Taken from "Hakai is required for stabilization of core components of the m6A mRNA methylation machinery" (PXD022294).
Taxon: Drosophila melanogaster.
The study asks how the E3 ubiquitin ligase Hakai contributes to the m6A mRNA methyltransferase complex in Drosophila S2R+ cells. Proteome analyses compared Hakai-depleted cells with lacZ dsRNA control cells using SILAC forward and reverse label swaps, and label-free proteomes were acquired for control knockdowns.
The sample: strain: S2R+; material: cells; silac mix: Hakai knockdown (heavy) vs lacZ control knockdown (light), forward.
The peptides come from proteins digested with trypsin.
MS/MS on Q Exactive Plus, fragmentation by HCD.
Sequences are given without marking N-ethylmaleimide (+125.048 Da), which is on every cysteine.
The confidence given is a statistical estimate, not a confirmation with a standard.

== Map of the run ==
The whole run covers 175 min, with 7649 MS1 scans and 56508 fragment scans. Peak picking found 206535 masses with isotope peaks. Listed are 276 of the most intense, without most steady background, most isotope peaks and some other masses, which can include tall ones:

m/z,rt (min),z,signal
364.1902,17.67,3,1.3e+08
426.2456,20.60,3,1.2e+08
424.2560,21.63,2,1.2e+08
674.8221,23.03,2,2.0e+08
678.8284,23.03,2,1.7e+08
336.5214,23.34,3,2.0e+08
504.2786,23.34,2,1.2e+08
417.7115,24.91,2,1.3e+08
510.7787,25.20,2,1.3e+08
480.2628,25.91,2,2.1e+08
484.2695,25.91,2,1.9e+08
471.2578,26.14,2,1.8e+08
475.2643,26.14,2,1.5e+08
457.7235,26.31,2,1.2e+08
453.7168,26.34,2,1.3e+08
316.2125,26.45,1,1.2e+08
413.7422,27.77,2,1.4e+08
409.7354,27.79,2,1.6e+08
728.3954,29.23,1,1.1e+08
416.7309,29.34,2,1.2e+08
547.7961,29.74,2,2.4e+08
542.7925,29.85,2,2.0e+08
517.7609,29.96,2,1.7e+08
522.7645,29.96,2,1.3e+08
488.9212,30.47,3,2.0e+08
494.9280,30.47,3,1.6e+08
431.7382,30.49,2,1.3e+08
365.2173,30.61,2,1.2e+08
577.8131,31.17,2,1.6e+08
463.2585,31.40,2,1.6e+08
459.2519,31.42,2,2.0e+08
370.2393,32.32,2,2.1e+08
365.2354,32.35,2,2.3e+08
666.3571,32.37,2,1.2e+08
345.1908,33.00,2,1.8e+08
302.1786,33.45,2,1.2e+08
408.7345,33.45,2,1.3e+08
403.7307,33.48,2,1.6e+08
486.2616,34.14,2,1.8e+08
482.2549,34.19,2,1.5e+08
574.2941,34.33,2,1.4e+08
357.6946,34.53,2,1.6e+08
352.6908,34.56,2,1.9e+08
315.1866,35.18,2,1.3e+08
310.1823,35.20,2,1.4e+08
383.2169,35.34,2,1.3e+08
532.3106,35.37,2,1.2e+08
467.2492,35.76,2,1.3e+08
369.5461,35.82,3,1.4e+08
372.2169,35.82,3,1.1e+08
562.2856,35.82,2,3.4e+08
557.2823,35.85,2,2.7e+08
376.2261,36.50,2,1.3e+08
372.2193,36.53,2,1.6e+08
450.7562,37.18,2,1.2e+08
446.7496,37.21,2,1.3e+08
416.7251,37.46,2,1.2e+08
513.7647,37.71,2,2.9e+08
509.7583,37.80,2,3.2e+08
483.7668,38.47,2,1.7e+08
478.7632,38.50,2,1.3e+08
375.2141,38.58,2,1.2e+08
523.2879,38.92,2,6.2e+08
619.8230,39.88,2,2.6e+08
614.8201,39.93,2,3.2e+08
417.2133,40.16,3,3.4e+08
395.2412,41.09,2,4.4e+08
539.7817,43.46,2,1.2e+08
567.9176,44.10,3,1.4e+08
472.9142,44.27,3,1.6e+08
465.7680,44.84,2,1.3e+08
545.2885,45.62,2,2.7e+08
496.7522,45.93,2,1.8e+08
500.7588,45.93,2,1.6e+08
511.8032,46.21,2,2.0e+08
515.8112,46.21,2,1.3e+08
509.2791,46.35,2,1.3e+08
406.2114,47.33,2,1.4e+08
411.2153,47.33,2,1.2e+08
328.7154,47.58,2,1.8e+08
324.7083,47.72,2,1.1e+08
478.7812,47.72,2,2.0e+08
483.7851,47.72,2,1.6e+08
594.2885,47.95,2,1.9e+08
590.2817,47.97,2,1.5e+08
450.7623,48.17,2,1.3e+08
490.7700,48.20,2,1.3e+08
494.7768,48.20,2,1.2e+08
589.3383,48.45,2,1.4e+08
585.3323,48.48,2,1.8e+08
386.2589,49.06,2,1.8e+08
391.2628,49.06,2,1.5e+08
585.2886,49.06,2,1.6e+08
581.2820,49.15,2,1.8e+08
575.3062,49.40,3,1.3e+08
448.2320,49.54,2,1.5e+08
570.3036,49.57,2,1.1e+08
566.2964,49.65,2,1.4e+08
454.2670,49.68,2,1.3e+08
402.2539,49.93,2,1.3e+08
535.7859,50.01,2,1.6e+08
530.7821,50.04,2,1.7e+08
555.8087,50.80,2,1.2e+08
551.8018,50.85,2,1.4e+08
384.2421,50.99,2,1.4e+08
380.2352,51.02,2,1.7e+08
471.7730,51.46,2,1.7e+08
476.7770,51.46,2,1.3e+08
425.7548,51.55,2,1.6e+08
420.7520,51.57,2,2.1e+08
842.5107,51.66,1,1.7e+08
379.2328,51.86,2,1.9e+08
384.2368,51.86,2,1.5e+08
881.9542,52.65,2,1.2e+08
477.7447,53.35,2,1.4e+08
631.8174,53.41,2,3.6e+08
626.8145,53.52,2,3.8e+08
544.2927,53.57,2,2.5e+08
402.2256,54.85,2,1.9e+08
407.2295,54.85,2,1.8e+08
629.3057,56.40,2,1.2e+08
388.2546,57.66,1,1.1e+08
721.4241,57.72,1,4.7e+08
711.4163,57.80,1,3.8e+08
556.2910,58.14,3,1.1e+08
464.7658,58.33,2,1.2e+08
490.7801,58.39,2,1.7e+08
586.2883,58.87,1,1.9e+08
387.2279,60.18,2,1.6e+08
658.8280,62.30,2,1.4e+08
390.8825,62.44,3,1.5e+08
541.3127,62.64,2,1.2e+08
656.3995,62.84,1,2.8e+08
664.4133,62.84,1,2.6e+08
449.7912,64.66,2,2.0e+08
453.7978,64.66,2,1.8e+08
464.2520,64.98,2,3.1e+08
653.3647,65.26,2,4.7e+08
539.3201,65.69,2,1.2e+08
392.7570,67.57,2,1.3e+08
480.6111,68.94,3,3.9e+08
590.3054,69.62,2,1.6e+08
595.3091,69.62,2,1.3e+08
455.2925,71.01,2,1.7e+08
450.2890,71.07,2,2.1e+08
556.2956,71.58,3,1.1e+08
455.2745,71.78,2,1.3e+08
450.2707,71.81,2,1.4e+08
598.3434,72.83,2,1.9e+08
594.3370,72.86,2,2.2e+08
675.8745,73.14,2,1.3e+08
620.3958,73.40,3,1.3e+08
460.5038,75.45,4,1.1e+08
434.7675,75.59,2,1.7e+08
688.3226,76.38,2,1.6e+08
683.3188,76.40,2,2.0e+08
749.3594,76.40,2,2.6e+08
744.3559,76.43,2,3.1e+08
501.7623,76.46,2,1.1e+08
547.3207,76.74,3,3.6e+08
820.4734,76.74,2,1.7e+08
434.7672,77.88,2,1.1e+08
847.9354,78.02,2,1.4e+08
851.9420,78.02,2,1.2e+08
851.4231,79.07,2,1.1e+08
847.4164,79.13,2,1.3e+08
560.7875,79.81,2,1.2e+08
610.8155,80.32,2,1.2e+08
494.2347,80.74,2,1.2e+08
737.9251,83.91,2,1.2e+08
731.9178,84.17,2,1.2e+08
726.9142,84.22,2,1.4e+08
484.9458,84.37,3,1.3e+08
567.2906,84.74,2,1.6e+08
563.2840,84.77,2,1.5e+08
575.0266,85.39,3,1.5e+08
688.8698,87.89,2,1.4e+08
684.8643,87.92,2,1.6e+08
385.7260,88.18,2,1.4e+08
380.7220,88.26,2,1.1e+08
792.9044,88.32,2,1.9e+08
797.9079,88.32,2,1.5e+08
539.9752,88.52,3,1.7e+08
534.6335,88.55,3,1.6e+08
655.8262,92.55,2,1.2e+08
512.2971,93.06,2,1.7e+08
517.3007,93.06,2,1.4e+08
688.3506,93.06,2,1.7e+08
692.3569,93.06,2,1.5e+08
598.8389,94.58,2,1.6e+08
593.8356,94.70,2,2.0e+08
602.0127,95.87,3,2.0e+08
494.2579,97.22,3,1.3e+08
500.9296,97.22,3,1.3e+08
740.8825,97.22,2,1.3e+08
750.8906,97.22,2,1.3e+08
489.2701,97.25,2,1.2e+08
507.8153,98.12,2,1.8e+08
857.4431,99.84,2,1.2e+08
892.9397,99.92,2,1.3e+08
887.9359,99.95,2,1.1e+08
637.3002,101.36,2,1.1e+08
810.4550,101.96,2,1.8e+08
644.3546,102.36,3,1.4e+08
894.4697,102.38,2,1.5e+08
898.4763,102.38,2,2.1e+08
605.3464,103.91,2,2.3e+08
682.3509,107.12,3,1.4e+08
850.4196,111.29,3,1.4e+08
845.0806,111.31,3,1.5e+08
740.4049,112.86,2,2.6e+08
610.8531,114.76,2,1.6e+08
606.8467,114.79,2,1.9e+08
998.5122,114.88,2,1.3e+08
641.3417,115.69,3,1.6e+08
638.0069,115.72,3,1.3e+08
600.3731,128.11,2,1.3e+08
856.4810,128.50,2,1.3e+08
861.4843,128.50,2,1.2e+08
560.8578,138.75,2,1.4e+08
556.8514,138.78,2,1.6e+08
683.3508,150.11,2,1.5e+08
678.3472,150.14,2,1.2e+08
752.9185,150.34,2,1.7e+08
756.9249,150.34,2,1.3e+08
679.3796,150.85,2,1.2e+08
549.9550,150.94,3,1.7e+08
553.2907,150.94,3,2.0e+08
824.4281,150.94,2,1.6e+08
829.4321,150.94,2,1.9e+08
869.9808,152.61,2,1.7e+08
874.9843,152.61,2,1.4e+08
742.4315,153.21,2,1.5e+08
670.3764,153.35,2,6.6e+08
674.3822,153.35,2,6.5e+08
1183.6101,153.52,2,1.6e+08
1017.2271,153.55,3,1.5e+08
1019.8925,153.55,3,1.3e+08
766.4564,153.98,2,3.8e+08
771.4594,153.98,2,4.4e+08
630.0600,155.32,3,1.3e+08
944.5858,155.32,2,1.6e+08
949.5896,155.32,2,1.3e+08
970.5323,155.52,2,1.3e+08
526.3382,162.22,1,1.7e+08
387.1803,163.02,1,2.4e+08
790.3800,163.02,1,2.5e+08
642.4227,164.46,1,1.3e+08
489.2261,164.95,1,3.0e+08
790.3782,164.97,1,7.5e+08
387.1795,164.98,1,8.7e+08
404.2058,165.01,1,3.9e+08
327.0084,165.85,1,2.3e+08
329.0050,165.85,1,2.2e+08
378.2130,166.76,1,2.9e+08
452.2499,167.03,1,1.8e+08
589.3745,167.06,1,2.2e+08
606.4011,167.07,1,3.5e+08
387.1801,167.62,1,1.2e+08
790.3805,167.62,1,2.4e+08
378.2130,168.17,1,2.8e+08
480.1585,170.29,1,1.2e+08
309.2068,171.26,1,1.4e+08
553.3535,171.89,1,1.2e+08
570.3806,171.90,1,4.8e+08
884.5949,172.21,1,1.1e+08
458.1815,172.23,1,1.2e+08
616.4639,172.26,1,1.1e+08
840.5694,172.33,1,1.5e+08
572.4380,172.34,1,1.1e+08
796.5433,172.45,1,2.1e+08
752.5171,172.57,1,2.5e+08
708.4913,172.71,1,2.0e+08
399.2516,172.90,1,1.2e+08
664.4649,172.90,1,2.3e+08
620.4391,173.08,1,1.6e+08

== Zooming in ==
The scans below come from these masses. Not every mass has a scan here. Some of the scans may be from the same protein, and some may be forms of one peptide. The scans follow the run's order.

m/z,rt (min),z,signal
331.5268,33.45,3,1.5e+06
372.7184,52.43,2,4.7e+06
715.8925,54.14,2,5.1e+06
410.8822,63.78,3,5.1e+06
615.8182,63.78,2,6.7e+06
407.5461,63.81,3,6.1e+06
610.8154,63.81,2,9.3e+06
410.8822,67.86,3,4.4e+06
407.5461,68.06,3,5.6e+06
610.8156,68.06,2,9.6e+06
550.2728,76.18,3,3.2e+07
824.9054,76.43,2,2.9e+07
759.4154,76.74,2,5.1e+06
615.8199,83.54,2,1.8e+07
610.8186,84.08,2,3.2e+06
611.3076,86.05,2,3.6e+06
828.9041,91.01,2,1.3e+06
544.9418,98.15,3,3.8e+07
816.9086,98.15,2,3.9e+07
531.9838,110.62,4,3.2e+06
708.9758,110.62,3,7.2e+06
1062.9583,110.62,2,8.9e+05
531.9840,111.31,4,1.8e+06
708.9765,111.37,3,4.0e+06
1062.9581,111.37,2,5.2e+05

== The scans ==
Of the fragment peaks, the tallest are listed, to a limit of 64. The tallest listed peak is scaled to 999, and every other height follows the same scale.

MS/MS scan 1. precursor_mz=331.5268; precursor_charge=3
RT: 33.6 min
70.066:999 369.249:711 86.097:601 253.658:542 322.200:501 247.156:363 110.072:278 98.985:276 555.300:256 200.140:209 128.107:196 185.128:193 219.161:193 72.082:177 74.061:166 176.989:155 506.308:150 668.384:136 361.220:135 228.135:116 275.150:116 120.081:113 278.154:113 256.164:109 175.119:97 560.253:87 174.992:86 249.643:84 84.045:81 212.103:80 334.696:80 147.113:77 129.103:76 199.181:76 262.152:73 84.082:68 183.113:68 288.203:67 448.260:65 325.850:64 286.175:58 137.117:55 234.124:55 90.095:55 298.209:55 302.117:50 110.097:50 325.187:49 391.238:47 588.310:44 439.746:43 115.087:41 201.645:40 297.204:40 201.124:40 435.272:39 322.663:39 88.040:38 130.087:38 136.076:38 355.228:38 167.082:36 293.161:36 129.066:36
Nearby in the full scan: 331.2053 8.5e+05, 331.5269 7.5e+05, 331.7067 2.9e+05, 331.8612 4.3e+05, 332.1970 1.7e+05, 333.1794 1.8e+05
Suggested sequence: PNLIGHVSR
Match probability: 99%
Ions assigned: imm(P) 70.07; imm(L/I) 86.10; imm(H) 110.07; y(5) 555.30; imm(V) 72.08; y(6) 668.38; y(3) 361.22; y(5)^2 278.15; y(1) 175.12; y(4)^2 249.64; b(2) 212.10; y(6)^2 334.70; y(2) 262.15; y(8)^2 448.26; p-NH3^3 325.85; b(3) 325.19; y(7)^2 391.24; y(8)-NH3^2 439.75

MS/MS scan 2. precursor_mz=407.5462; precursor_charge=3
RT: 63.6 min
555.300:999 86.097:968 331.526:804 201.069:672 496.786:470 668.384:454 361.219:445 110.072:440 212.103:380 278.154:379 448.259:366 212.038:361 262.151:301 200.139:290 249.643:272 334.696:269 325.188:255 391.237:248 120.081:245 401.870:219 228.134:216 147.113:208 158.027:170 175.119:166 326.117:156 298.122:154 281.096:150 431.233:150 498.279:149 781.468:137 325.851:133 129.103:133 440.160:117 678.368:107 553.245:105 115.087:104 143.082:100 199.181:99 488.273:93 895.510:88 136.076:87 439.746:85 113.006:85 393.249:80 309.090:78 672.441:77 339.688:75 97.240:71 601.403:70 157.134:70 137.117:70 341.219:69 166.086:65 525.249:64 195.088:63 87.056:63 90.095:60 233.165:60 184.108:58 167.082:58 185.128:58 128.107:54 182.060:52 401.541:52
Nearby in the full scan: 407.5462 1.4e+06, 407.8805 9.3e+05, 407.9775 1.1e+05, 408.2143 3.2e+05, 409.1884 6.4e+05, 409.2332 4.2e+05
Relative to scan 1, this peptide measures about 228.06 Da heavier. The peaks in common include that scan's y(3), y(4)^2, y(5), y(5)^2, y(6), y(6)^2, y(7)^2 and y(8)^2. Shifted by that mass: that scan's b(2) to 440.16 (b(3) here), b(3) to 553.25 (b(4) here).
Suggested sequence: CPNLIGHVSR
Match probability: 99%
Ions assigned: y(5) 555.30; imm(L/I) 86.10; y(9)^3 331.53; a(1) 201.07; y(9)^2 496.79; y(6) 668.38; y(3) 361.22; imm(H) 110.07; PN internal 212.10; y(5)^2 278.15; y(8)^2 448.26; y(2) 262.15; NL-CO internal 200.14; y(4)^2 249.64; y(6)^2 334.70; PNL internal 325.19; y(7)^2 391.24; p-NH3^3 401.87; NL internal 228.13; y(1) 175.12; b(2) 326.12; a(2) 298.12; y(4) 498.28; y(7) 781.47; b(3) 440.16; b(4) 553.25; y(9)-NH3^2 488.27; y(8) 895.51; y(8)-NH3^2 439.75; NLI internal 341.22; a(4) 525.25; GH internal 195.09; imm(N) 87.06; PN-CO internal 184.11; p-H2O^3 401.54

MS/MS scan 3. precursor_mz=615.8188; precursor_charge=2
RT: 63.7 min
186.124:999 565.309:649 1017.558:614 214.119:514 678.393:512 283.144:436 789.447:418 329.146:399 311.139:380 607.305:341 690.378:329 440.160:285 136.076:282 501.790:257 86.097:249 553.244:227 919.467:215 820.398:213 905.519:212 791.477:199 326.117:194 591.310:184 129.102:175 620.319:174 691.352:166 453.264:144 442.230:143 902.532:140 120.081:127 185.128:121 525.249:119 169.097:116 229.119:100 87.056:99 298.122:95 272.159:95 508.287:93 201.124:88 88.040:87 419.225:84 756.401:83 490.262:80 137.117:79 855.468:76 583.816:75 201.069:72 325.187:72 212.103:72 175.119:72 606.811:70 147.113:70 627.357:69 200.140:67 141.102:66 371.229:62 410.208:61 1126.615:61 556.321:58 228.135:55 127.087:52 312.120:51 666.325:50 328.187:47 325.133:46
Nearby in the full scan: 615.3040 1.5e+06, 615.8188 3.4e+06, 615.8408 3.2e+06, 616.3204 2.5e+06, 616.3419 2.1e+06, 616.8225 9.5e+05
Relative to scan 2, this peptide measures about 10.01 Da heavier. The peaks in common include that scan's b(2), b(3) and b(4). Shifted by that mass: scan 2's y(1) to 185.13, y(2) to 272.16, y(3) to 371.23, y(4) to 508.29, y(5) to 565.31.
Suggested sequence: CPNLIGHVSR(+10.01)
Match probability: 99%
Ions assigned: y(5) 565.31; y(6) 678.39; p-NH3^2 607.31; b(3) 440.16; y(9)^2 501.79; imm(L/I) 86.10; b(4) 553.24; y(8) 905.52; y(7) 791.48; b(2) 326.12; y(8)^2 453.26; y(1) 185.13; a(4) 525.25; imm(N) 87.06; a(2) 298.12; y(2) 272.16; y(4) 508.29; a(1) 201.07; PNL internal 325.19; p-H2O^2 606.81; y(3) 371.23; b(5) 666.33

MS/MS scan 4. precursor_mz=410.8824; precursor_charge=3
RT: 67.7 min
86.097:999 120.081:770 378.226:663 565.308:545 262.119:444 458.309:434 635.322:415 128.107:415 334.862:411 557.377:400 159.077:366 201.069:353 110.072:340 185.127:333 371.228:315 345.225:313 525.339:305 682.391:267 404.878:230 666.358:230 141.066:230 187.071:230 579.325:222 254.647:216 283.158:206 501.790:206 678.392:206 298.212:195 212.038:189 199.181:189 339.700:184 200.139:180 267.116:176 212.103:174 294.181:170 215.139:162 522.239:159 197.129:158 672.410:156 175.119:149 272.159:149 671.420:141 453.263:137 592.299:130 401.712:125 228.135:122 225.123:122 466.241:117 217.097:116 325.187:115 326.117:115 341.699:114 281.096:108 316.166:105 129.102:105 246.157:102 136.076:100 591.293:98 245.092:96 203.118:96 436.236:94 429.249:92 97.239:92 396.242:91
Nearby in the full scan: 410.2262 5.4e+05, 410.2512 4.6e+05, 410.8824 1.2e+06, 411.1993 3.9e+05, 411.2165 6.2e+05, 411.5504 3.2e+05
Same neutral mass as scan 3, in a different charge state, but 4 min later. Recurring here: that scan's b(2), y(1), y(2), y(3), y(5), y(6), y(8)^2 and y(9)^2.
Suggested sequence: CPNLIGHVSR(+10.01)
Match probability: 99%
Ions assigned: imm(L/I) 86.10; y(5) 565.31; y(9)^3 334.86; a(1) 201.07; imm(H) 110.07; y(1) 185.13; y(3) 371.23; p-H2O^3 404.88; y(4)^2 254.65; y(5)^2 283.16; y(9)^2 501.79; y(6) 678.39; y(6)^2 339.70; y(2) 272.16; y(8)^2 453.26; PNL internal 325.19; b(2) 326.12; y(7)^2 396.24

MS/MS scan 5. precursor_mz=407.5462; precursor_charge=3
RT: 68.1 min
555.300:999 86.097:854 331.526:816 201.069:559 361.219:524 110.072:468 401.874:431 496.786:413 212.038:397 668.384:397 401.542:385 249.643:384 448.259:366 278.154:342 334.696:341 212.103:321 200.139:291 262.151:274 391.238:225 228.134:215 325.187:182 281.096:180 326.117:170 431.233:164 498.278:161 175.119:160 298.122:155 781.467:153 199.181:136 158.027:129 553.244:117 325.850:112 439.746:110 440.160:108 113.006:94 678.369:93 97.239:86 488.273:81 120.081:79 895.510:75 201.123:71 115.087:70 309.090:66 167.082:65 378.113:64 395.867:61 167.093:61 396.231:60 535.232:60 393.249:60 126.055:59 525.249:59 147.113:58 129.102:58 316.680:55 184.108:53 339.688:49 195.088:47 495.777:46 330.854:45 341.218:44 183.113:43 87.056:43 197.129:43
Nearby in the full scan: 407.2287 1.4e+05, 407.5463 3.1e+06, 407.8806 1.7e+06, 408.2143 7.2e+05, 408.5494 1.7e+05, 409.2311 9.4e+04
The same precursor as scan 2, but 4 min later. The peaks in common include scan 2's y(6), y(6)^2, y(7), y(7)^2, y(8), y(8)^2, y(9)^2 and y(9)^3.
Suggested sequence: CPNLIGHVSR
Match probability: 99%
Ions assigned: y(5) 555.30; imm(L/I) 86.10; y(9)^3 331.53; a(1) 201.07; y(3) 361.22; imm(H) 110.07; p-NH3^3 401.87; y(9)^2 496.79; y(6) 668.38; p-H2O^3 401.54; y(4)^2 249.64; y(8)^2 448.26; y(5)^2 278.15; y(6)^2 334.70; PN internal 212.10; NL-CO internal 200.14; y(2) 262.15; y(7)^2 391.24; NL internal 228.13; PNL internal 325.19; b(2) 326.12; y(4) 498.28; y(1) 175.12; a(2) 298.12; y(7) 781.47; b(4) 553.24; y(8)-NH3^2 439.75; b(3) 440.16; y(9)-NH3^2 488.27; y(8) 895.51; GH-CO internal 167.09; b(4)-H2O 535.23; a(4) 525.25; PN-CO internal 184.11; GH internal 195.09; NLI internal 341.22; imm(N) 87.06

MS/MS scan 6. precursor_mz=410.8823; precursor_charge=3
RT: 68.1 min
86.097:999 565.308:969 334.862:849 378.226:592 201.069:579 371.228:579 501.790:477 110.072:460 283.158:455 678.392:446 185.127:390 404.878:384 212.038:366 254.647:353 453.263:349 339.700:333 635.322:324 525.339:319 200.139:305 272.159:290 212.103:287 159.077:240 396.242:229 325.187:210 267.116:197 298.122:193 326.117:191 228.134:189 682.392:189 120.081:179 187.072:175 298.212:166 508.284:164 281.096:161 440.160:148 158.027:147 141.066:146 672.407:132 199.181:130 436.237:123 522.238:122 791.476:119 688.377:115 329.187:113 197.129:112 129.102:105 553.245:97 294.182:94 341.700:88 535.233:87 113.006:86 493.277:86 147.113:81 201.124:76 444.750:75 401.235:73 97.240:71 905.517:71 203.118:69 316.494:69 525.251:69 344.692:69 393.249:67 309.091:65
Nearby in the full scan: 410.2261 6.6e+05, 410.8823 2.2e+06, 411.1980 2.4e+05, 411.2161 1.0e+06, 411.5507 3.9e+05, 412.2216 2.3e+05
Same precursor as scan 4 and at about the same time. Shared peaks include scan 4's y(5), y(5)^2, y(6), y(6)^2, y(7)^2, y(8)^2, y(9)^2 and y(9)^3.
Suggested sequence: CPNLIGHVSR(+10.01)
Match probability: 99%
Ions assigned: imm(L/I) 86.10; y(5) 565.31; y(9)^3 334.86; a(1) 201.07; y(3) 371.23; y(9)^2 501.79; imm(H) 110.07; y(5)^2 283.16; y(6) 678.39; y(1) 185.13; p-H2O^3 404.88; y(4)^2 254.65; y(8)^2 453.26; y(6)^2 339.70; NL-CO internal 200.14; y(2) 272.16; PN internal 212.10; y(7)^2 396.24; PNL internal 325.19; a(2) 298.12; b(2) 326.12; NL internal 228.13; y(4) 508.28; b(3) 440.16; y(7) 791.48; b(4) 553.25; b(4)-H2O 535.23; y(9)-NH3^2 493.28; y(8)-NH3^2 444.75; y(8) 905.52; a(4) 525.25

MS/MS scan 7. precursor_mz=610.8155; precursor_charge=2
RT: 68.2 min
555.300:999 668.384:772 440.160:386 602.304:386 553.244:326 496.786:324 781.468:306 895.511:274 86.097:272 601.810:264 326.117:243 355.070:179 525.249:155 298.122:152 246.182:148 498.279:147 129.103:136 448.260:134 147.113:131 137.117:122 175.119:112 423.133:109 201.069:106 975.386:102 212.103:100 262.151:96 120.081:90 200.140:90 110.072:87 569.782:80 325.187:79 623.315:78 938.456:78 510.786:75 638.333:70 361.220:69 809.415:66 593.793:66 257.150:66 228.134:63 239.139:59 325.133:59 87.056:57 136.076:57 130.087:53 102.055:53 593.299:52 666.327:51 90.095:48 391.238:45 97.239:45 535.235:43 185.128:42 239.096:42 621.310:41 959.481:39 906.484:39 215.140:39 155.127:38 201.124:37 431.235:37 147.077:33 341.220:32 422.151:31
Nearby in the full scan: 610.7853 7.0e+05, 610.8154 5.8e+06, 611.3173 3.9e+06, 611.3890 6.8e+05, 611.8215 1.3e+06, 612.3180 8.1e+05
Same neutral mass as scan 2, at another charge, but 5 min later. The peaks in common include scan 2's y(4), y(5), y(6), y(7), y(7)^2, y(8), y(8)^2 and y(9)^2.
Suggested sequence: CPNLIGHVSR
Match probability: 99%
Ions assigned: y(5) 555.30; y(6) 668.38; b(3) 440.16; p-NH3^2 602.30; b(4) 553.24; y(9)^2 496.79; y(7) 781.47; y(8) 895.51; imm(L/I) 86.10; p-H2O^2 601.81; b(2) 326.12; a(4) 525.25; a(2) 298.12; y(4) 498.28; y(8)^2 448.26; y(1) 175.12; b(3)-NH3 423.13; a(1) 201.07; PN internal 212.10; y(2) 262.15; NL-CO internal 200.14; imm(H) 110.07; PNL internal 325.19; a(5) 638.33; y(3) 361.22; NL internal 228.13; imm(N) 87.06; b(5) 666.33; y(7)^2 391.24; b(4)-H2O 535.24; b(8) 959.48; NLI internal 341.22; b(3)-H2O 422.15

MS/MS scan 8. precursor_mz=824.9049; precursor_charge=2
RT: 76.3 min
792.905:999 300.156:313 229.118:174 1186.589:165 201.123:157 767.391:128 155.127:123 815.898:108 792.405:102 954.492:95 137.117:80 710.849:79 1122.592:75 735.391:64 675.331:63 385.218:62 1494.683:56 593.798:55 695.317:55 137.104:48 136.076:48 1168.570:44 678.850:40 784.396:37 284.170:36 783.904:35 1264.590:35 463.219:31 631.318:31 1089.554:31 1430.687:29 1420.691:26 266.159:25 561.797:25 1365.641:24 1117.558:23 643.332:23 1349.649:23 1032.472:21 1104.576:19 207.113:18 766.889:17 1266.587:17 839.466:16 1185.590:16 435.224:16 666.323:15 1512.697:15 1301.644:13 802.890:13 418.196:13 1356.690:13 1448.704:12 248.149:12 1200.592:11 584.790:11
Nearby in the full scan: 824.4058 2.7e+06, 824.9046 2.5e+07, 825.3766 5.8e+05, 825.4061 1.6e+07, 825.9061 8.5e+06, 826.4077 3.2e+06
Suggested sequence: DIAYPLR(+10.01)DYM(+15.99)TEK(+8.01)
Match probability: 99%
Ions assigned: p-CH4SO^2 792.91; b(3) 300.16; b(2) 229.12; y(9) 1186.59; a(2) 201.12; y(12)^2 767.39; y(1) 155.13; p-H2O^2 815.90; b(8) 954.49; y(1)-H2O 137.12; y(11)^2 710.85; y(9)-CH4SO 1122.59; y(12)-CH4SO^2 735.39; y(10)^2 675.33; y(3) 385.22; b(12) 1494.68; y(9)^2 593.80; y(5) 695.32; imm(Y) 136.08; y(9)-H2O 1168.57; y(11)-CH4SO^2 678.85; y(2) 284.17; b(10) 1264.59; b(4) 463.22; y(5)-CH4SO 631.32; a(9) 1089.55; b(12)-CH4SO 1430.69; y(11) 1420.69; y(2)-H2O 266.16; y(9)-CH4SO^2 561.80; b(11) 1365.64; b(9) 1117.56; y(10)-CH4SO^2 643.33; y(10) 1349.65; b(7) 839.47; a(4) 435.22; y(10)-H2O^2 666.32; b(11)-CH4SO 1301.64; y(11)-CH4SO 1356.69; b(10)-CH4SO 1200.59; y(9)-H2O^2 584.79

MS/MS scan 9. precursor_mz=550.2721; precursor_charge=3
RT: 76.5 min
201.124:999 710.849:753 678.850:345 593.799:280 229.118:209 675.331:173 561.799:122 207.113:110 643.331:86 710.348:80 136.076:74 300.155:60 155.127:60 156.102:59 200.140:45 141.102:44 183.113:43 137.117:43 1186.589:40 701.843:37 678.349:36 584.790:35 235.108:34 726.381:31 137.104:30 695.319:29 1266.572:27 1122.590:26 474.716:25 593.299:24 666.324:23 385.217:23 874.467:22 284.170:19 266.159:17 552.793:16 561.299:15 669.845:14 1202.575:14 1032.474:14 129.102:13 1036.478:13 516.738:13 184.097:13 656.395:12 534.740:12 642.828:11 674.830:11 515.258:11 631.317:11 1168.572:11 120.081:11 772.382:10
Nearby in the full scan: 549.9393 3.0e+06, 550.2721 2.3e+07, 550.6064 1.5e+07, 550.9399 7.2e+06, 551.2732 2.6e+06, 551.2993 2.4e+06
The same neutral mass as scan 8, in a different charge state and at about the same time. Recurring here: scan 8's y(1), y(2), y(3), y(5), y(9), y(9)^2, y(10)^2 and y(11)^2.
Suggested sequence: DIAYPLR(+10.01)DYM(+15.99)TEK(+8.01)
Match probability: 99%
Ions assigned: a(2) 201.12; y(11)^2 710.85; y(11)-CH4SO^2 678.85; y(9)^2 593.80; b(2) 229.12; y(10)^2 675.33; y(9)-CH4SO^2 561.80; AY-CO internal 207.11; y(10)-CH4SO^2 643.33; imm(Y) 136.08; b(3) 300.16; y(1) 155.13; y(1)-H2O 137.12; y(9) 1186.59; y(11)-H2O^2 701.84; y(9)-H2O^2 584.79; AY internal 235.11; y(5) 695.32; y(9)-CH4SO 1122.59; y(10)-H2O^2 666.32; y(3) 385.22; y(2) 284.17; y(2)-H2O 266.16; y(5)-CH4SO 631.32; y(9)-H2O 1168.57

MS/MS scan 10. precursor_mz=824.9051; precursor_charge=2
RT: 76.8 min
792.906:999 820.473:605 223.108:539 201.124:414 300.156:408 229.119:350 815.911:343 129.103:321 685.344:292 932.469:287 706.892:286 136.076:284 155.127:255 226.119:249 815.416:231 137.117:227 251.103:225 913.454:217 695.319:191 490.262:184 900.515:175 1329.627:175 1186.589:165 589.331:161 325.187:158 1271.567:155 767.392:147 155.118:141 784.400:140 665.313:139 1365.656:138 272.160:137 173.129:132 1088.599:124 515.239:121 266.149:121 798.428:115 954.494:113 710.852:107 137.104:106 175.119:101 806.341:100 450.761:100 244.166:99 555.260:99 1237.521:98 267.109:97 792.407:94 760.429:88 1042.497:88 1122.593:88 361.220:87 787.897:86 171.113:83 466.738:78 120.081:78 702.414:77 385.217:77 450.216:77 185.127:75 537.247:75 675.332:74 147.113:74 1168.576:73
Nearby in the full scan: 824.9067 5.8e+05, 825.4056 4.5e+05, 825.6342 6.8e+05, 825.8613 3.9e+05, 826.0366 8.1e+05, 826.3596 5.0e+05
The same precursor as scan 8 and at about the same time. Recurring here: that scan's b(8), y(1), y(3), y(5), y(9), y(10)^2, y(11)^2 and y(12)^2.
Suggested sequence: DIAYPLR(+10.01)DYM(+15.99)TEK(+8.01)
Match probability: 99%
Ions assigned: p-CH4SO^2 792.91; a(2) 201.12; b(3) 300.16; b(2) 229.12; imm(Y) 136.08; y(1) 155.13; y(1)-H2O 137.12; y(5) 695.32; y(9) 1186.59; y(12)^2 767.39; a(3) 272.16; b(8) 954.49; y(11)^2 710.85; y(9)-CH4SO 1122.59; y(3) 385.22; y(10)^2 675.33; y(9)-H2O 1168.58

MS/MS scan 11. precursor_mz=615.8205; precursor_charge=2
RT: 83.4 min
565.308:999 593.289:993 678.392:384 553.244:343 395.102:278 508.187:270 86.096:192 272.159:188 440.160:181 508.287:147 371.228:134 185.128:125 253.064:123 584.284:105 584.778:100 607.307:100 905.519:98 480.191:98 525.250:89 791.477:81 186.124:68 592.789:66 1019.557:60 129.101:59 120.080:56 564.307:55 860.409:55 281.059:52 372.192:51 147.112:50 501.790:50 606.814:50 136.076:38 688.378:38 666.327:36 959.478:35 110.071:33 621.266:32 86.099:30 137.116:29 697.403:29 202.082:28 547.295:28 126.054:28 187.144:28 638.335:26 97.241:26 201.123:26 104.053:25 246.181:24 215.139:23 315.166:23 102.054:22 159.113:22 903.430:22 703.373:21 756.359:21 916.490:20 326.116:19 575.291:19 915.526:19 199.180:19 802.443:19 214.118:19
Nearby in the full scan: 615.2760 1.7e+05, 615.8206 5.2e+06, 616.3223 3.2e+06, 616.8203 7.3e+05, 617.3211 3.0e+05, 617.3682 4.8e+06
The same neutral mass as scan 4, at another charge, but 16 min later. Shared peaks include scan 4's b(2), y(1), y(2), y(3), y(5), y(6) and y(9)^2.
Suggested sequence: CPNLIGHVSR(+10.01)
Match probability: 99%
Ions assigned: y(5) 565.31; y(6) 678.39; b(4) 553.24; imm(L/I) 86.10; y(2) 272.16; b(3) 440.16; y(4) 508.29; y(3) 371.23; y(1) 185.13; p-NH3^2 607.31; y(8) 905.52; a(4) 525.25; y(7) 791.48; b(7) 860.41; y(9)^2 501.79; p-H2O^2 606.81; b(5) 666.33; b(8) 959.48; imm(H) 110.07; y(5)-H2O 547.30; a(5) 638.34; b(2) 326.12

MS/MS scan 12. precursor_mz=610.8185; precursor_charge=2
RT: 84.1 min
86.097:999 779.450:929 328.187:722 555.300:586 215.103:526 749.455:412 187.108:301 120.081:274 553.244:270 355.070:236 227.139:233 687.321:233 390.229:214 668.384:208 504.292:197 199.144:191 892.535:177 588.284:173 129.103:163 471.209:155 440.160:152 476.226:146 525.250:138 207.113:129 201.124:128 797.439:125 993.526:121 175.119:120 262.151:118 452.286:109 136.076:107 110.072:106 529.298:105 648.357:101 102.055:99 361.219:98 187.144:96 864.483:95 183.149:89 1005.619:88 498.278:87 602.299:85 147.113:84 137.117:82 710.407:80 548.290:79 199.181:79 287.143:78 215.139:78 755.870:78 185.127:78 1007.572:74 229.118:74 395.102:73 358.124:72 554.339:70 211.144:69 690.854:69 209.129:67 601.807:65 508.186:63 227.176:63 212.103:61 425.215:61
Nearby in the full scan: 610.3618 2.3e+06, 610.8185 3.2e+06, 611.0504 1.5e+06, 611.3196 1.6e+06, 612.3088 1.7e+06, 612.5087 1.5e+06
The same neutral mass as scan 2, at another charge, but 20 min later. Shared peaks include scan 2's b(3), b(4), y(1), y(2), y(3), y(4), y(5) and y(6).
Suggested sequence: CPNLIGHVSR
Match probability: 99%
Ions assigned: imm(L/I) 86.10; y(5) 555.30; b(4) 553.24; y(6) 668.38; b(3) 440.16; a(4) 525.25; y(1) 175.12; y(2) 262.15; imm(H) 110.07; y(3) 361.22; y(4) 498.28; p-NH3^2 602.30; p-H2O^2 601.81

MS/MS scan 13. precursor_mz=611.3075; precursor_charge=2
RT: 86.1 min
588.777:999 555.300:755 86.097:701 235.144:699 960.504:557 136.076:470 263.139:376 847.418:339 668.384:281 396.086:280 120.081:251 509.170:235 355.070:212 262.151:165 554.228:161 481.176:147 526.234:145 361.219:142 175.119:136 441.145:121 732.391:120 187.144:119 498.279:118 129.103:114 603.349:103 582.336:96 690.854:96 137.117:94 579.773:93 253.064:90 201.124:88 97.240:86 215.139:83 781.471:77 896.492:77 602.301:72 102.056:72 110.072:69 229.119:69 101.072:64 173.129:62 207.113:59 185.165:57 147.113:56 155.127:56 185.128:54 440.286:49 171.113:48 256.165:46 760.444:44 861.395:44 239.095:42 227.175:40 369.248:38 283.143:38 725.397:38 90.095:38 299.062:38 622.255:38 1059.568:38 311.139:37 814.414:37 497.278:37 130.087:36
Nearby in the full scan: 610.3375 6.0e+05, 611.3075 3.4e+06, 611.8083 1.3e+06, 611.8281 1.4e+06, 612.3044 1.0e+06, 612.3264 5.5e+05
Against scan 12, the neutral mass is about 0.98 Da heavier. Recurring here: that scan's y(1), y(2), y(3), y(4), y(5) and y(6). Moved by the same mass: scan 12's b(3) to 441.15, b(4) to 554.23.
Suggested sequence: CPN(+0.98)LIGHVSR
Match probability: 99%
Ions assigned: y(5) 555.30; imm(L/I) 86.10; y(6) 668.38; y(2) 262.15; b(4) 554.23; a(4) 526.23; y(3) 361.22; y(1) 175.12; b(3) 441.15; y(4) 498.28; y(7) 781.47; y(8) 896.49; p-H2O^2 602.30; imm(H) 110.07; b(7) 861.40; y(9)^2 497.28

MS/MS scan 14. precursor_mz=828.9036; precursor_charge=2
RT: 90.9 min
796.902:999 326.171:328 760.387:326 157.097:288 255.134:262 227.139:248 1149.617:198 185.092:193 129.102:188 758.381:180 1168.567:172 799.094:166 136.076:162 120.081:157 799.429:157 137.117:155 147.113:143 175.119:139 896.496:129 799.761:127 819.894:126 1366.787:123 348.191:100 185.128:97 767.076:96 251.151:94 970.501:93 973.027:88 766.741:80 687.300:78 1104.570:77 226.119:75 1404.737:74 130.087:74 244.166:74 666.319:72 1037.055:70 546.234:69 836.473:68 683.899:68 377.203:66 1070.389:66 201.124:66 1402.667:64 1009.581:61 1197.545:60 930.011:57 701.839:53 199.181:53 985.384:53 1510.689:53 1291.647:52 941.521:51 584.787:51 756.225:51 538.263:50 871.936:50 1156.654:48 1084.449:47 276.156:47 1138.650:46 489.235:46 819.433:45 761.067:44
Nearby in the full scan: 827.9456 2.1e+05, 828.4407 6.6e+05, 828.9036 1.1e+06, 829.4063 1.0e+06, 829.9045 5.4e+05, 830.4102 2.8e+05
Suggested sequence: (+26.02)-DIAYPLRDYM(+15.99)TEK
Match probability: 85%
Ions assigned: p-CH4SO^2 796.90; b(3) 326.17; b(2) 255.13; a(2) 227.14; y(1)-H2O 129.10; y(12)^2 758.38; y(9) 1168.57; imm(Y) 136.08; y(1) 147.11; p-H2O^2 819.89; IAY internal 348.19; b(8) 970.50; y(5) 687.30; y(9)-CH4SO 1104.57; y(1)-NH3 130.09; y(10)^2 666.32; y(3) 377.20; y(11) 1402.67; y(11)^2 701.84; b(12) 1510.69; y(9)^2 584.79; y(2) 276.16; b(4) 489.24

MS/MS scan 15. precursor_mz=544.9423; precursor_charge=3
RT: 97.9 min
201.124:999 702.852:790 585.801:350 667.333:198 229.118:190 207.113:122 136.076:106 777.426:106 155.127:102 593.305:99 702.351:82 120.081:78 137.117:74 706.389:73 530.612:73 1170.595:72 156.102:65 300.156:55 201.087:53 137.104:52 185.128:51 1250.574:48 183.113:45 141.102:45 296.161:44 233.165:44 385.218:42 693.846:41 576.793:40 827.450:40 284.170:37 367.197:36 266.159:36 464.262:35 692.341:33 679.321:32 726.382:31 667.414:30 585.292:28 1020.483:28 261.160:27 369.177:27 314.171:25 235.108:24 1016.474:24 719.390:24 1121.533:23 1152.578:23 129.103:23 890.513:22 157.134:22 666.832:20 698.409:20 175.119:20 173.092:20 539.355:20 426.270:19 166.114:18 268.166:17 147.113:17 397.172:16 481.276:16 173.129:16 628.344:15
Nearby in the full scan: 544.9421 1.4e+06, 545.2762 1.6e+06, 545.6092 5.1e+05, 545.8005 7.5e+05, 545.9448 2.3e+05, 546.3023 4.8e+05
Compared with scan 9, the neutral mass is about 15.99 Da lighter. Recurring here: scan 9's b(2), b(3), y(1), y(2) and y(3). Moved by the same mass, divided by the ion's charge: scan 9's y(5) to 679.32, y(9) to 1170.60, y(9)^2 to 585.80, y(10)^2 to 667.33, y(11)^2 to 702.85.
Suggested sequence: DIAYPLR(+10.01)DYMTEK(+8.01)
Match probability: 99%
Ions assigned: a(2) 201.12; y(11)^2 702.85; y(9)^2 585.80; y(10)^2 667.33; b(2) 229.12; AY-CO internal 207.11; imm(Y) 136.08; y(1) 155.13; y(1)-H2O 137.12; y(9) 1170.60; b(3) 300.16; IA internal 185.13; y(3) 385.22; y(11)-H2O^2 693.85; y(9)-H2O^2 576.79; y(2) 284.17; y(2)-H2O 266.16; y(5) 679.32; AY internal 235.11; y(9)-H2O 1152.58; IA-CO internal 157.13

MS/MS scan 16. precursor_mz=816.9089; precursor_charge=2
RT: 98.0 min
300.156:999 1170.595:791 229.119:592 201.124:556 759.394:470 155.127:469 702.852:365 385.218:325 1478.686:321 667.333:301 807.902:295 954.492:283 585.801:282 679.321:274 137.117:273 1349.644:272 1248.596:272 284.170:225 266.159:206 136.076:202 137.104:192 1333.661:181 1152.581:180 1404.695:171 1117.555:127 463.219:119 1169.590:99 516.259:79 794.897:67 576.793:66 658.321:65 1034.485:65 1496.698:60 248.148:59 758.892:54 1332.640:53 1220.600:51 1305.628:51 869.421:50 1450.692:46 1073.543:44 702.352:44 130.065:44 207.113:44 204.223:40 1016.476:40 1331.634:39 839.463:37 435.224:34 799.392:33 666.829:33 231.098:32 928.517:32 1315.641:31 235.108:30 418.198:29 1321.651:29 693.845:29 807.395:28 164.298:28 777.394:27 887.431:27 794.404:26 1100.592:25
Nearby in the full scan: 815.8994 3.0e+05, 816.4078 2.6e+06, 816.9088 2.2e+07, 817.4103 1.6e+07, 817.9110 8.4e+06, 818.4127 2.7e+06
Same neutral mass as scan 15, at another charge and at about the same time. Recurring here: that scan's y(1), y(2), y(3), y(5), y(9), y(9)^2, y(10)^2 and y(11)^2.
Suggested sequence: DIAYPLR(+10.01)DYMTEK(+8.01)
Match probability: 99%
Ions assigned: b(3) 300.16; y(9) 1170.60; b(2) 229.12; a(2) 201.12; y(12)^2 759.39; y(1) 155.13; y(11)^2 702.85; y(3) 385.22; b(12) 1478.69; y(10)^2 667.33; p-H2O^2 807.90; b(8) 954.49; y(9)^2 585.80; y(5) 679.32; y(1)-H2O 137.12; b(11) 1349.64; b(10) 1248.60; y(2) 284.17; y(2)-H2O 266.16; imm(Y) 136.08; y(10) 1333.66; y(9)-H2O 1152.58; y(11) 1404.70; b(9) 1117.56; b(4) 463.22; y(4) 516.26; y(9)-H2O^2 576.79; b(11)-H2O isotope 1332.64; a(10) 1220.60; a(12) 1450.69; y(8) 1073.54; AY-CO internal 207.11; b(11)-H2O 1331.63; b(7) 839.46; a(4) 435.22; TE internal 231.10; y(10)-H2O 1315.64; AY internal 235.11; a(11) 1321.65; y(11)-H2O^2 693.85

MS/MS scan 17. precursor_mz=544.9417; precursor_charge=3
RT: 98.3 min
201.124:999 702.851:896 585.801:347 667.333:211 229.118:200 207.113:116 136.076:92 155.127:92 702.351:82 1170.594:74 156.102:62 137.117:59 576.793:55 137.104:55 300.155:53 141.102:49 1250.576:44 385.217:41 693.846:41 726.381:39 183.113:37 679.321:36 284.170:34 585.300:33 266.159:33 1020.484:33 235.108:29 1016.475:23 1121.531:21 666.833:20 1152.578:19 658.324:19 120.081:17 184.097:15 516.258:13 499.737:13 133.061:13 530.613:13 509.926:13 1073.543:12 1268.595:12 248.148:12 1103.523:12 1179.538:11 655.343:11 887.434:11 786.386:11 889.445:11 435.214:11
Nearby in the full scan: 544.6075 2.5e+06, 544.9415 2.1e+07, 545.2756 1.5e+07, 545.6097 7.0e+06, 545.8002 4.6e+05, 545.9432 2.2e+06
Same neutral mass as scan 16, at another charge and at about the same time. The peaks in common include that scan's y(3), y(4), y(5), y(8), y(9), y(9)^2, y(10)^2 and y(11)^2.
Suggested sequence: DIAYPLR(+10.01)DYMTEK(+8.01)
Match probability: 99%
Ions assigned: a(2) 201.12; y(11)^2 702.85; y(9)^2 585.80; y(10)^2 667.33; b(2) 229.12; AY-CO internal 207.11; imm(Y) 136.08; y(1) 155.13; y(9) 1170.59; y(1)-H2O 137.12; y(9)-H2O^2 576.79; b(3) 300.16; y(3) 385.22; y(11)-H2O^2 693.85; y(5) 679.32; y(2) 284.17; y(2)-H2O 266.16; AY internal 235.11; y(9)-H2O 1152.58; y(10)-H2O^2 658.32; y(4) 516.26; y(8) 1073.54; b(6)-H2O 655.34; PLR(+10.01)DYM internal 786.39

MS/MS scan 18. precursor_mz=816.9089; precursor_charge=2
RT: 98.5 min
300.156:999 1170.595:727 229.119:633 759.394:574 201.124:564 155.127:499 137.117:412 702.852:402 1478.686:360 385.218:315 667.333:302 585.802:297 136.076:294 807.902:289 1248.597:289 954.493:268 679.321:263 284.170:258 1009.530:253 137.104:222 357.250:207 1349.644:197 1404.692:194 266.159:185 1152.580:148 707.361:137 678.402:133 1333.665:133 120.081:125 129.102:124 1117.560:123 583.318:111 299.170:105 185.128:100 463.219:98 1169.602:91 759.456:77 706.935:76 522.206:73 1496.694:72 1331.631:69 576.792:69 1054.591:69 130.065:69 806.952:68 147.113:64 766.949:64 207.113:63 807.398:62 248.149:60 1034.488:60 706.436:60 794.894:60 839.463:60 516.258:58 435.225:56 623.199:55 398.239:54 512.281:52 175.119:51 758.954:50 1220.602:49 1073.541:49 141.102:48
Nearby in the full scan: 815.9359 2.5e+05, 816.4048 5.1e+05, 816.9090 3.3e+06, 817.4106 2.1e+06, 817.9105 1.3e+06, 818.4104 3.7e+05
Same precursor as scan 16 and at about the same time. Shared peaks include that scan's y(8), y(9), y(9)^2, y(10), y(10)^2, y(11), y(11)^2 and y(12)^2.
Suggested sequence: DIAYPLR(+10.01)DYMTEK(+8.01)
Match probability: 99%
Ions assigned: b(3) 300.16; y(9) 1170.60; b(2) 229.12; y(12)^2 759.39; a(2) 201.12; y(1) 155.13; y(1)-H2O 137.12; y(11)^2 702.85; b(12) 1478.69; y(3) 385.22; y(10)^2 667.33; y(9)^2 585.80; imm(Y) 136.08; p-H2O^2 807.90; b(10) 1248.60; b(8) 954.49; y(5) 679.32; y(2) 284.17; b(11) 1349.64; y(11) 1404.69; y(2)-H2O 266.16; y(9)-H2O 1152.58; y(10) 1333.67; b(9) 1117.56; IA internal 185.13; b(4) 463.22; b(11)-H2O 1331.63; y(9)-H2O^2 576.79; b(7) 839.46; y(4) 516.26; a(4) 435.23; a(10) 1220.60; y(8) 1073.54

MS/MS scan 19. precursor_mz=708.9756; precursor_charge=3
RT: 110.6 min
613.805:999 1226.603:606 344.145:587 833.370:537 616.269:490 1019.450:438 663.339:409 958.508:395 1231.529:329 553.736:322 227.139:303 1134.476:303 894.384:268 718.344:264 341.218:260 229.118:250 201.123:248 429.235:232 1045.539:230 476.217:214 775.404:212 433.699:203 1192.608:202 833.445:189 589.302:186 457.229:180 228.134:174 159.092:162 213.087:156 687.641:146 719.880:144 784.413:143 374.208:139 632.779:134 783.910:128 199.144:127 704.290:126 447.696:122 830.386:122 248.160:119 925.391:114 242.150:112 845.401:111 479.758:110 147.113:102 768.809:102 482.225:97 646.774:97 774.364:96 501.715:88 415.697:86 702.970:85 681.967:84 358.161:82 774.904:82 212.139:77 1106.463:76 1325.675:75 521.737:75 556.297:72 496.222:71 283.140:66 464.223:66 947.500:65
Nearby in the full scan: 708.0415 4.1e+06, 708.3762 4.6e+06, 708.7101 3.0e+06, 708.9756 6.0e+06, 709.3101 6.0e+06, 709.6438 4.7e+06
Suggested sequence: M(+15.99)KDKCFPDWDEICTK
Match probability: 99%
Ions assigned: y(6) 833.37; y(9)^2 616.27; y(7) 1019.45; y(9) 1231.53; b(8)^2 553.74; y(8) 1134.48; b(6) 894.38; y(5) 718.34; y(3) 476.22; y(4) 589.30; imm(W) 159.09; p-CH4SO^3 687.64; b(10)^2 704.29; b(6)^2 447.70; b(6)-CH4SO 830.39; y(2) 248.16; y(13)^2 925.39; y(1) 147.11; b(11)^2 768.81; b(9)^2 646.77; y(7)-NH3^2 501.72; p-H2O^3 702.97; DEI internal 358.16; b(2)-CH4SO 212.14; b(8) 1106.46; b(7)^2 496.22
Further peaks fit a co-eluting peptide: VEDIVQIVPGQVAHNFSNR (3+, m/z 708.04): b(2) 229.12; b(3) 344.15; b(4) 457.23; b(5) 556.30; y(6) 774.36; y(7) 845.40; y(11) 1226.60; y(12) 1325.68

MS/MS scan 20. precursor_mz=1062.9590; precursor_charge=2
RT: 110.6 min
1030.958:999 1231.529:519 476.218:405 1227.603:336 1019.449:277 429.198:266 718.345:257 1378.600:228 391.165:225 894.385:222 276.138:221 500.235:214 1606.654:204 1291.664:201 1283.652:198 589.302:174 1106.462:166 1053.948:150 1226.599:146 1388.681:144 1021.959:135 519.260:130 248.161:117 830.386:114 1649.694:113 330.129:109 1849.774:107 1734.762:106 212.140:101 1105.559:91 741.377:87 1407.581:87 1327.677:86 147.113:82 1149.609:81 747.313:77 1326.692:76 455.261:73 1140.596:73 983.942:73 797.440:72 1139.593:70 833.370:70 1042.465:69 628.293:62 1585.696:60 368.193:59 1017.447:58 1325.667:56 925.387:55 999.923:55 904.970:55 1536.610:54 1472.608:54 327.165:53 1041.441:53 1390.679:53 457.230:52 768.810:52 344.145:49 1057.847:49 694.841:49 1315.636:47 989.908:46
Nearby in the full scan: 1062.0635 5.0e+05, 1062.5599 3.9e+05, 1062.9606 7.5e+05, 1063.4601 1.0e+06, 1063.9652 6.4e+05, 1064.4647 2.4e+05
Same neutral mass as scan 19, at another charge and at about the same time. Shared peaks include that scan's y(2), y(3), y(4), y(5), y(6), y(7), y(9) and y(13)^2.
Suggested sequence: M(+15.99)KDKCFPDWDEICTK
Match probability: 99%
Ions assigned: p-CH4SO^2 1030.96; y(9) 1231.53; y(3) 476.22; y(7) 1019.45; y(5) 718.35; y(10) 1378.60; b(3) 391.17; b(6) 894.39; b(2) 276.14; y(11) 1606.65; y(4) 589.30; b(8) 1106.46; p-H2O^2 1053.95; b(4) 519.26; y(2) 248.16; b(6)-CH4SO 830.39; b(12) 1649.69; y(13) 1849.77; y(12) 1734.76; b(2)-CH4SO 212.14; b(10) 1407.58; y(1) 147.11; b(5) 747.31; b(4)-CH4SO 455.26; y(6) 833.37; b(8)-CH4SO 1042.47; b(12)-CH4SO 1585.70; y(13)^2 925.39; b(11) 1536.61; b(11)-CH4SO 1472.61; b(3)-CH4SO 327.17; b(11)^2 768.81; b(14)^2 989.91
Further peaks fit a co-eluting peptide: VEDIVQIVPGQVAHNFSNR (2+, m/z 1061.56): b(3) 344.15; b(4) 457.23; b(7) 797.44; y(11) 1226.60; y(12) 1325.67

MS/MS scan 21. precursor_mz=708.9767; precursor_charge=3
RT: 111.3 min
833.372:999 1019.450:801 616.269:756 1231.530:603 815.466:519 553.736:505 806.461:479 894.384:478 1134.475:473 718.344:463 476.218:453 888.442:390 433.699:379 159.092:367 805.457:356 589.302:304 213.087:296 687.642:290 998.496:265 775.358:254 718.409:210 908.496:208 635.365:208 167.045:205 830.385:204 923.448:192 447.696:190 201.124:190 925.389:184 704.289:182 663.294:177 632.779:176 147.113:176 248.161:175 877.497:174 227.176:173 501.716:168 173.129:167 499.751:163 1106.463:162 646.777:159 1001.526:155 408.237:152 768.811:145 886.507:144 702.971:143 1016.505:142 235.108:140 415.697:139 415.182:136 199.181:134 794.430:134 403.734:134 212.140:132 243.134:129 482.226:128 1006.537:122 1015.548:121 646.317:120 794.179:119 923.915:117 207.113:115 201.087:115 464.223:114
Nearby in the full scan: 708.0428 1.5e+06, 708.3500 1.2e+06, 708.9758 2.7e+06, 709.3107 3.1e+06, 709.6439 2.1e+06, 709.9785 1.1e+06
Same precursor as scan 19. Recurring here: scan 19's y(4), y(5), y(6), y(7), y(8), y(9), y(9)^2 and y(13)^2.
Suggested sequence: M(+15.99)KDKCFPDWDEICTK
Match probability: 99%
Ions assigned: y(6) 833.37; y(7) 1019.45; y(9)^2 616.27; y(9) 1231.53; b(8)^2 553.74; b(6) 894.38; y(8) 1134.48; y(5) 718.34; y(3) 476.22; imm(W) 159.09; y(4) 589.30; PD internal 213.09; p-CH4SO^3 687.64; b(6)-CH4SO 830.39; b(6)^2 447.70; y(13)^2 925.39; b(10)^2 704.29; y(1) 147.11; y(2) 248.16; y(7)-NH3^2 501.72; b(8) 1106.46; b(9)^2 646.78; b(11)^2 768.81; p-H2O^3 702.97; b(2)-CH4SO 212.14; EI internal 243.13

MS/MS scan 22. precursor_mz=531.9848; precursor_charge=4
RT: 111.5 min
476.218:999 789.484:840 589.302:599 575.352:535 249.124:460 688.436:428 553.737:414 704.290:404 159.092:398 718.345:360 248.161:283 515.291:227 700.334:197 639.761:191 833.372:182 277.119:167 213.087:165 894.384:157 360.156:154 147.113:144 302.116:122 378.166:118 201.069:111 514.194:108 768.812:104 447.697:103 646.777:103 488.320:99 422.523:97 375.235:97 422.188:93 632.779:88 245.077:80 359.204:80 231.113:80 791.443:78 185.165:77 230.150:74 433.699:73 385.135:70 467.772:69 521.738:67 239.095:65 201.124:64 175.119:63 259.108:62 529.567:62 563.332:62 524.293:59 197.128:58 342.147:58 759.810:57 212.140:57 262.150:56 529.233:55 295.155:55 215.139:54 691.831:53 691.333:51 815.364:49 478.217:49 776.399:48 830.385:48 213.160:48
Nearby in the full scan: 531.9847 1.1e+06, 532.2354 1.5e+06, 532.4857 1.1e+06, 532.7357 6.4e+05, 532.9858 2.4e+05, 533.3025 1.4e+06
Same neutral mass as scan 21, in a different charge state and at about the same time. The peaks in common include scan 21's b(10)^2, b(11)^2, y(1), y(2), y(3), y(4), y(5) and y(6).
Suggested sequence: M(+15.99)KDKCFPDWDEICTK
Match probability: 99%
Ions assigned: y(3) 476.22; y(4) 589.30; b(8)^2 553.74; b(10)^2 704.29; imm(W) 159.09; y(5) 718.35; y(2) 248.16; y(5)-H2O 700.33; y(6) 833.37; PD internal 213.09; b(6) 894.38; FPD internal 360.16; y(1) 147.11; DW internal 302.12; PDWD internal 514.19; b(11)^2 768.81; b(6)^2 447.70; b(9)^2 646.78; DE internal 245.08; y(2)-H2O 230.15; b(2)-NH3 259.11; IC internal 342.15; b(11)-H2O^2 759.81; b(2)-CH4SO 212.14; y(4)^2 295.16; y(6)-H2O 815.36; b(6)-CH4SO 830.39

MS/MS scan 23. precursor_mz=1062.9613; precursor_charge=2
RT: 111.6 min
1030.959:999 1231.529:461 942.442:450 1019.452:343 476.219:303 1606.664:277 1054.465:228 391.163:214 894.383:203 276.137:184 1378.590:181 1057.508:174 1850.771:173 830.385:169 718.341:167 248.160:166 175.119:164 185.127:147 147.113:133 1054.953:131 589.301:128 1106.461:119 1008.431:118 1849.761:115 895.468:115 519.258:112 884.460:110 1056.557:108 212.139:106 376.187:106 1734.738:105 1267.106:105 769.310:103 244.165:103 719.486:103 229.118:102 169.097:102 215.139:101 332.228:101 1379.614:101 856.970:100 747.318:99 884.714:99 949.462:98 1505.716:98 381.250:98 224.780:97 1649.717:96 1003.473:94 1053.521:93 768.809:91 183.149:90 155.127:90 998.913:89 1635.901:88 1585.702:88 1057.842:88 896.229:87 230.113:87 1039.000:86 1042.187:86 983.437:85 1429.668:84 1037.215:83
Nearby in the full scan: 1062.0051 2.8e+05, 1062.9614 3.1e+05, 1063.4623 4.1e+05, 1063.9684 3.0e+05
The same neutral mass as scan 21, in a different charge state and at about the same time. The peaks in common include that scan's b(11)^2, y(1), y(2), y(3), y(4), y(5), y(7) and y(9).
Suggested sequence: M(+15.99)KDKCFPDWDEICTK
Match probability: 99%
Ions assigned: p-CH4SO^2 1030.96; y(9) 1231.53; y(7) 1019.45; y(3) 476.22; y(11) 1606.66; b(3) 391.16; b(6) 894.38; b(2) 276.14; y(10) 1378.59; y(13) isotope 1850.77; b(6)-CH4SO 830.39; y(5) 718.34; y(2) 248.16; y(1) 147.11; y(4) 589.30; b(8) 1106.46; y(13) 1849.76; b(4) 519.26; b(2)-CH4SO 212.14; y(12) 1734.74; b(11)^2 isotope 769.31; b(5) 747.32; b(11)^2 768.81; b(12)-CH4SO 1585.70

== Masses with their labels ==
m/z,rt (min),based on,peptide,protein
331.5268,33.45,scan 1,PNLIGHVSR,fax
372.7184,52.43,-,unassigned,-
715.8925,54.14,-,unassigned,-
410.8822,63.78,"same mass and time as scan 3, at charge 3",CPNLIGHVSR(+10.01),fax
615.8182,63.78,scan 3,CPNLIGHVSR(+10.01),fax
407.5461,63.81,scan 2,CPNLIGHVSR,fax
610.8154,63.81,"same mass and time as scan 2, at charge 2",CPNLIGHVSR,fax
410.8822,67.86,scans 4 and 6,CPNLIGHVSR(+10.01),fax
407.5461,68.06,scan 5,CPNLIGHVSR,fax
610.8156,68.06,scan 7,CPNLIGHVSR,fax
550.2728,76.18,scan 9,DIAYPLR(+10.01)DYM(+15.99)TEK(+8.01),fax
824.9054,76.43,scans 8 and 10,DIAYPLR(+10.01)DYM(+15.99)TEK(+8.01),fax
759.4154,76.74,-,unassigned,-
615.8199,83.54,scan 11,CPNLIGHVSR(+10.01),fax
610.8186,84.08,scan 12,CPNLIGHVSR,fax
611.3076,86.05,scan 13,CPN(+0.98)LIGHVSR,fax
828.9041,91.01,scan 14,(+26.02)-DIAYPLRDYM(+15.99)TEK,fax
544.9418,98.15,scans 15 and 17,DIAYPLR(+10.01)DYMTEK(+8.01),fax
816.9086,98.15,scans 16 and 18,DIAYPLR(+10.01)DYMTEK(+8.01),fax
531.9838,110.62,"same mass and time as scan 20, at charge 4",M(+15.99)KDKCFPDWDEICTK,fax
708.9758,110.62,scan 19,M(+15.99)KDKCFPDWDEICTK,fax
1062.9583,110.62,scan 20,M(+15.99)KDKCFPDWDEICTK,fax
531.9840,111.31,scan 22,M(+15.99)KDKCFPDWDEICTK,fax
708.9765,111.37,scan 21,M(+15.99)KDKCFPDWDEICTK,fax
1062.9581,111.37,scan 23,M(+15.99)KDKCFPDWDEICTK,fax

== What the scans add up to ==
- Scans 1, 2, 3, 4, 5, 6, 7, 8, 9, 10, 11, 12, 13, 14, 15, 16, 17, 18, 19, 20, 21, 22 and 23: 4 peptides of Failed axon connections (fax, Q95RI5). These scans cover residues 319-356 of its 418 residues.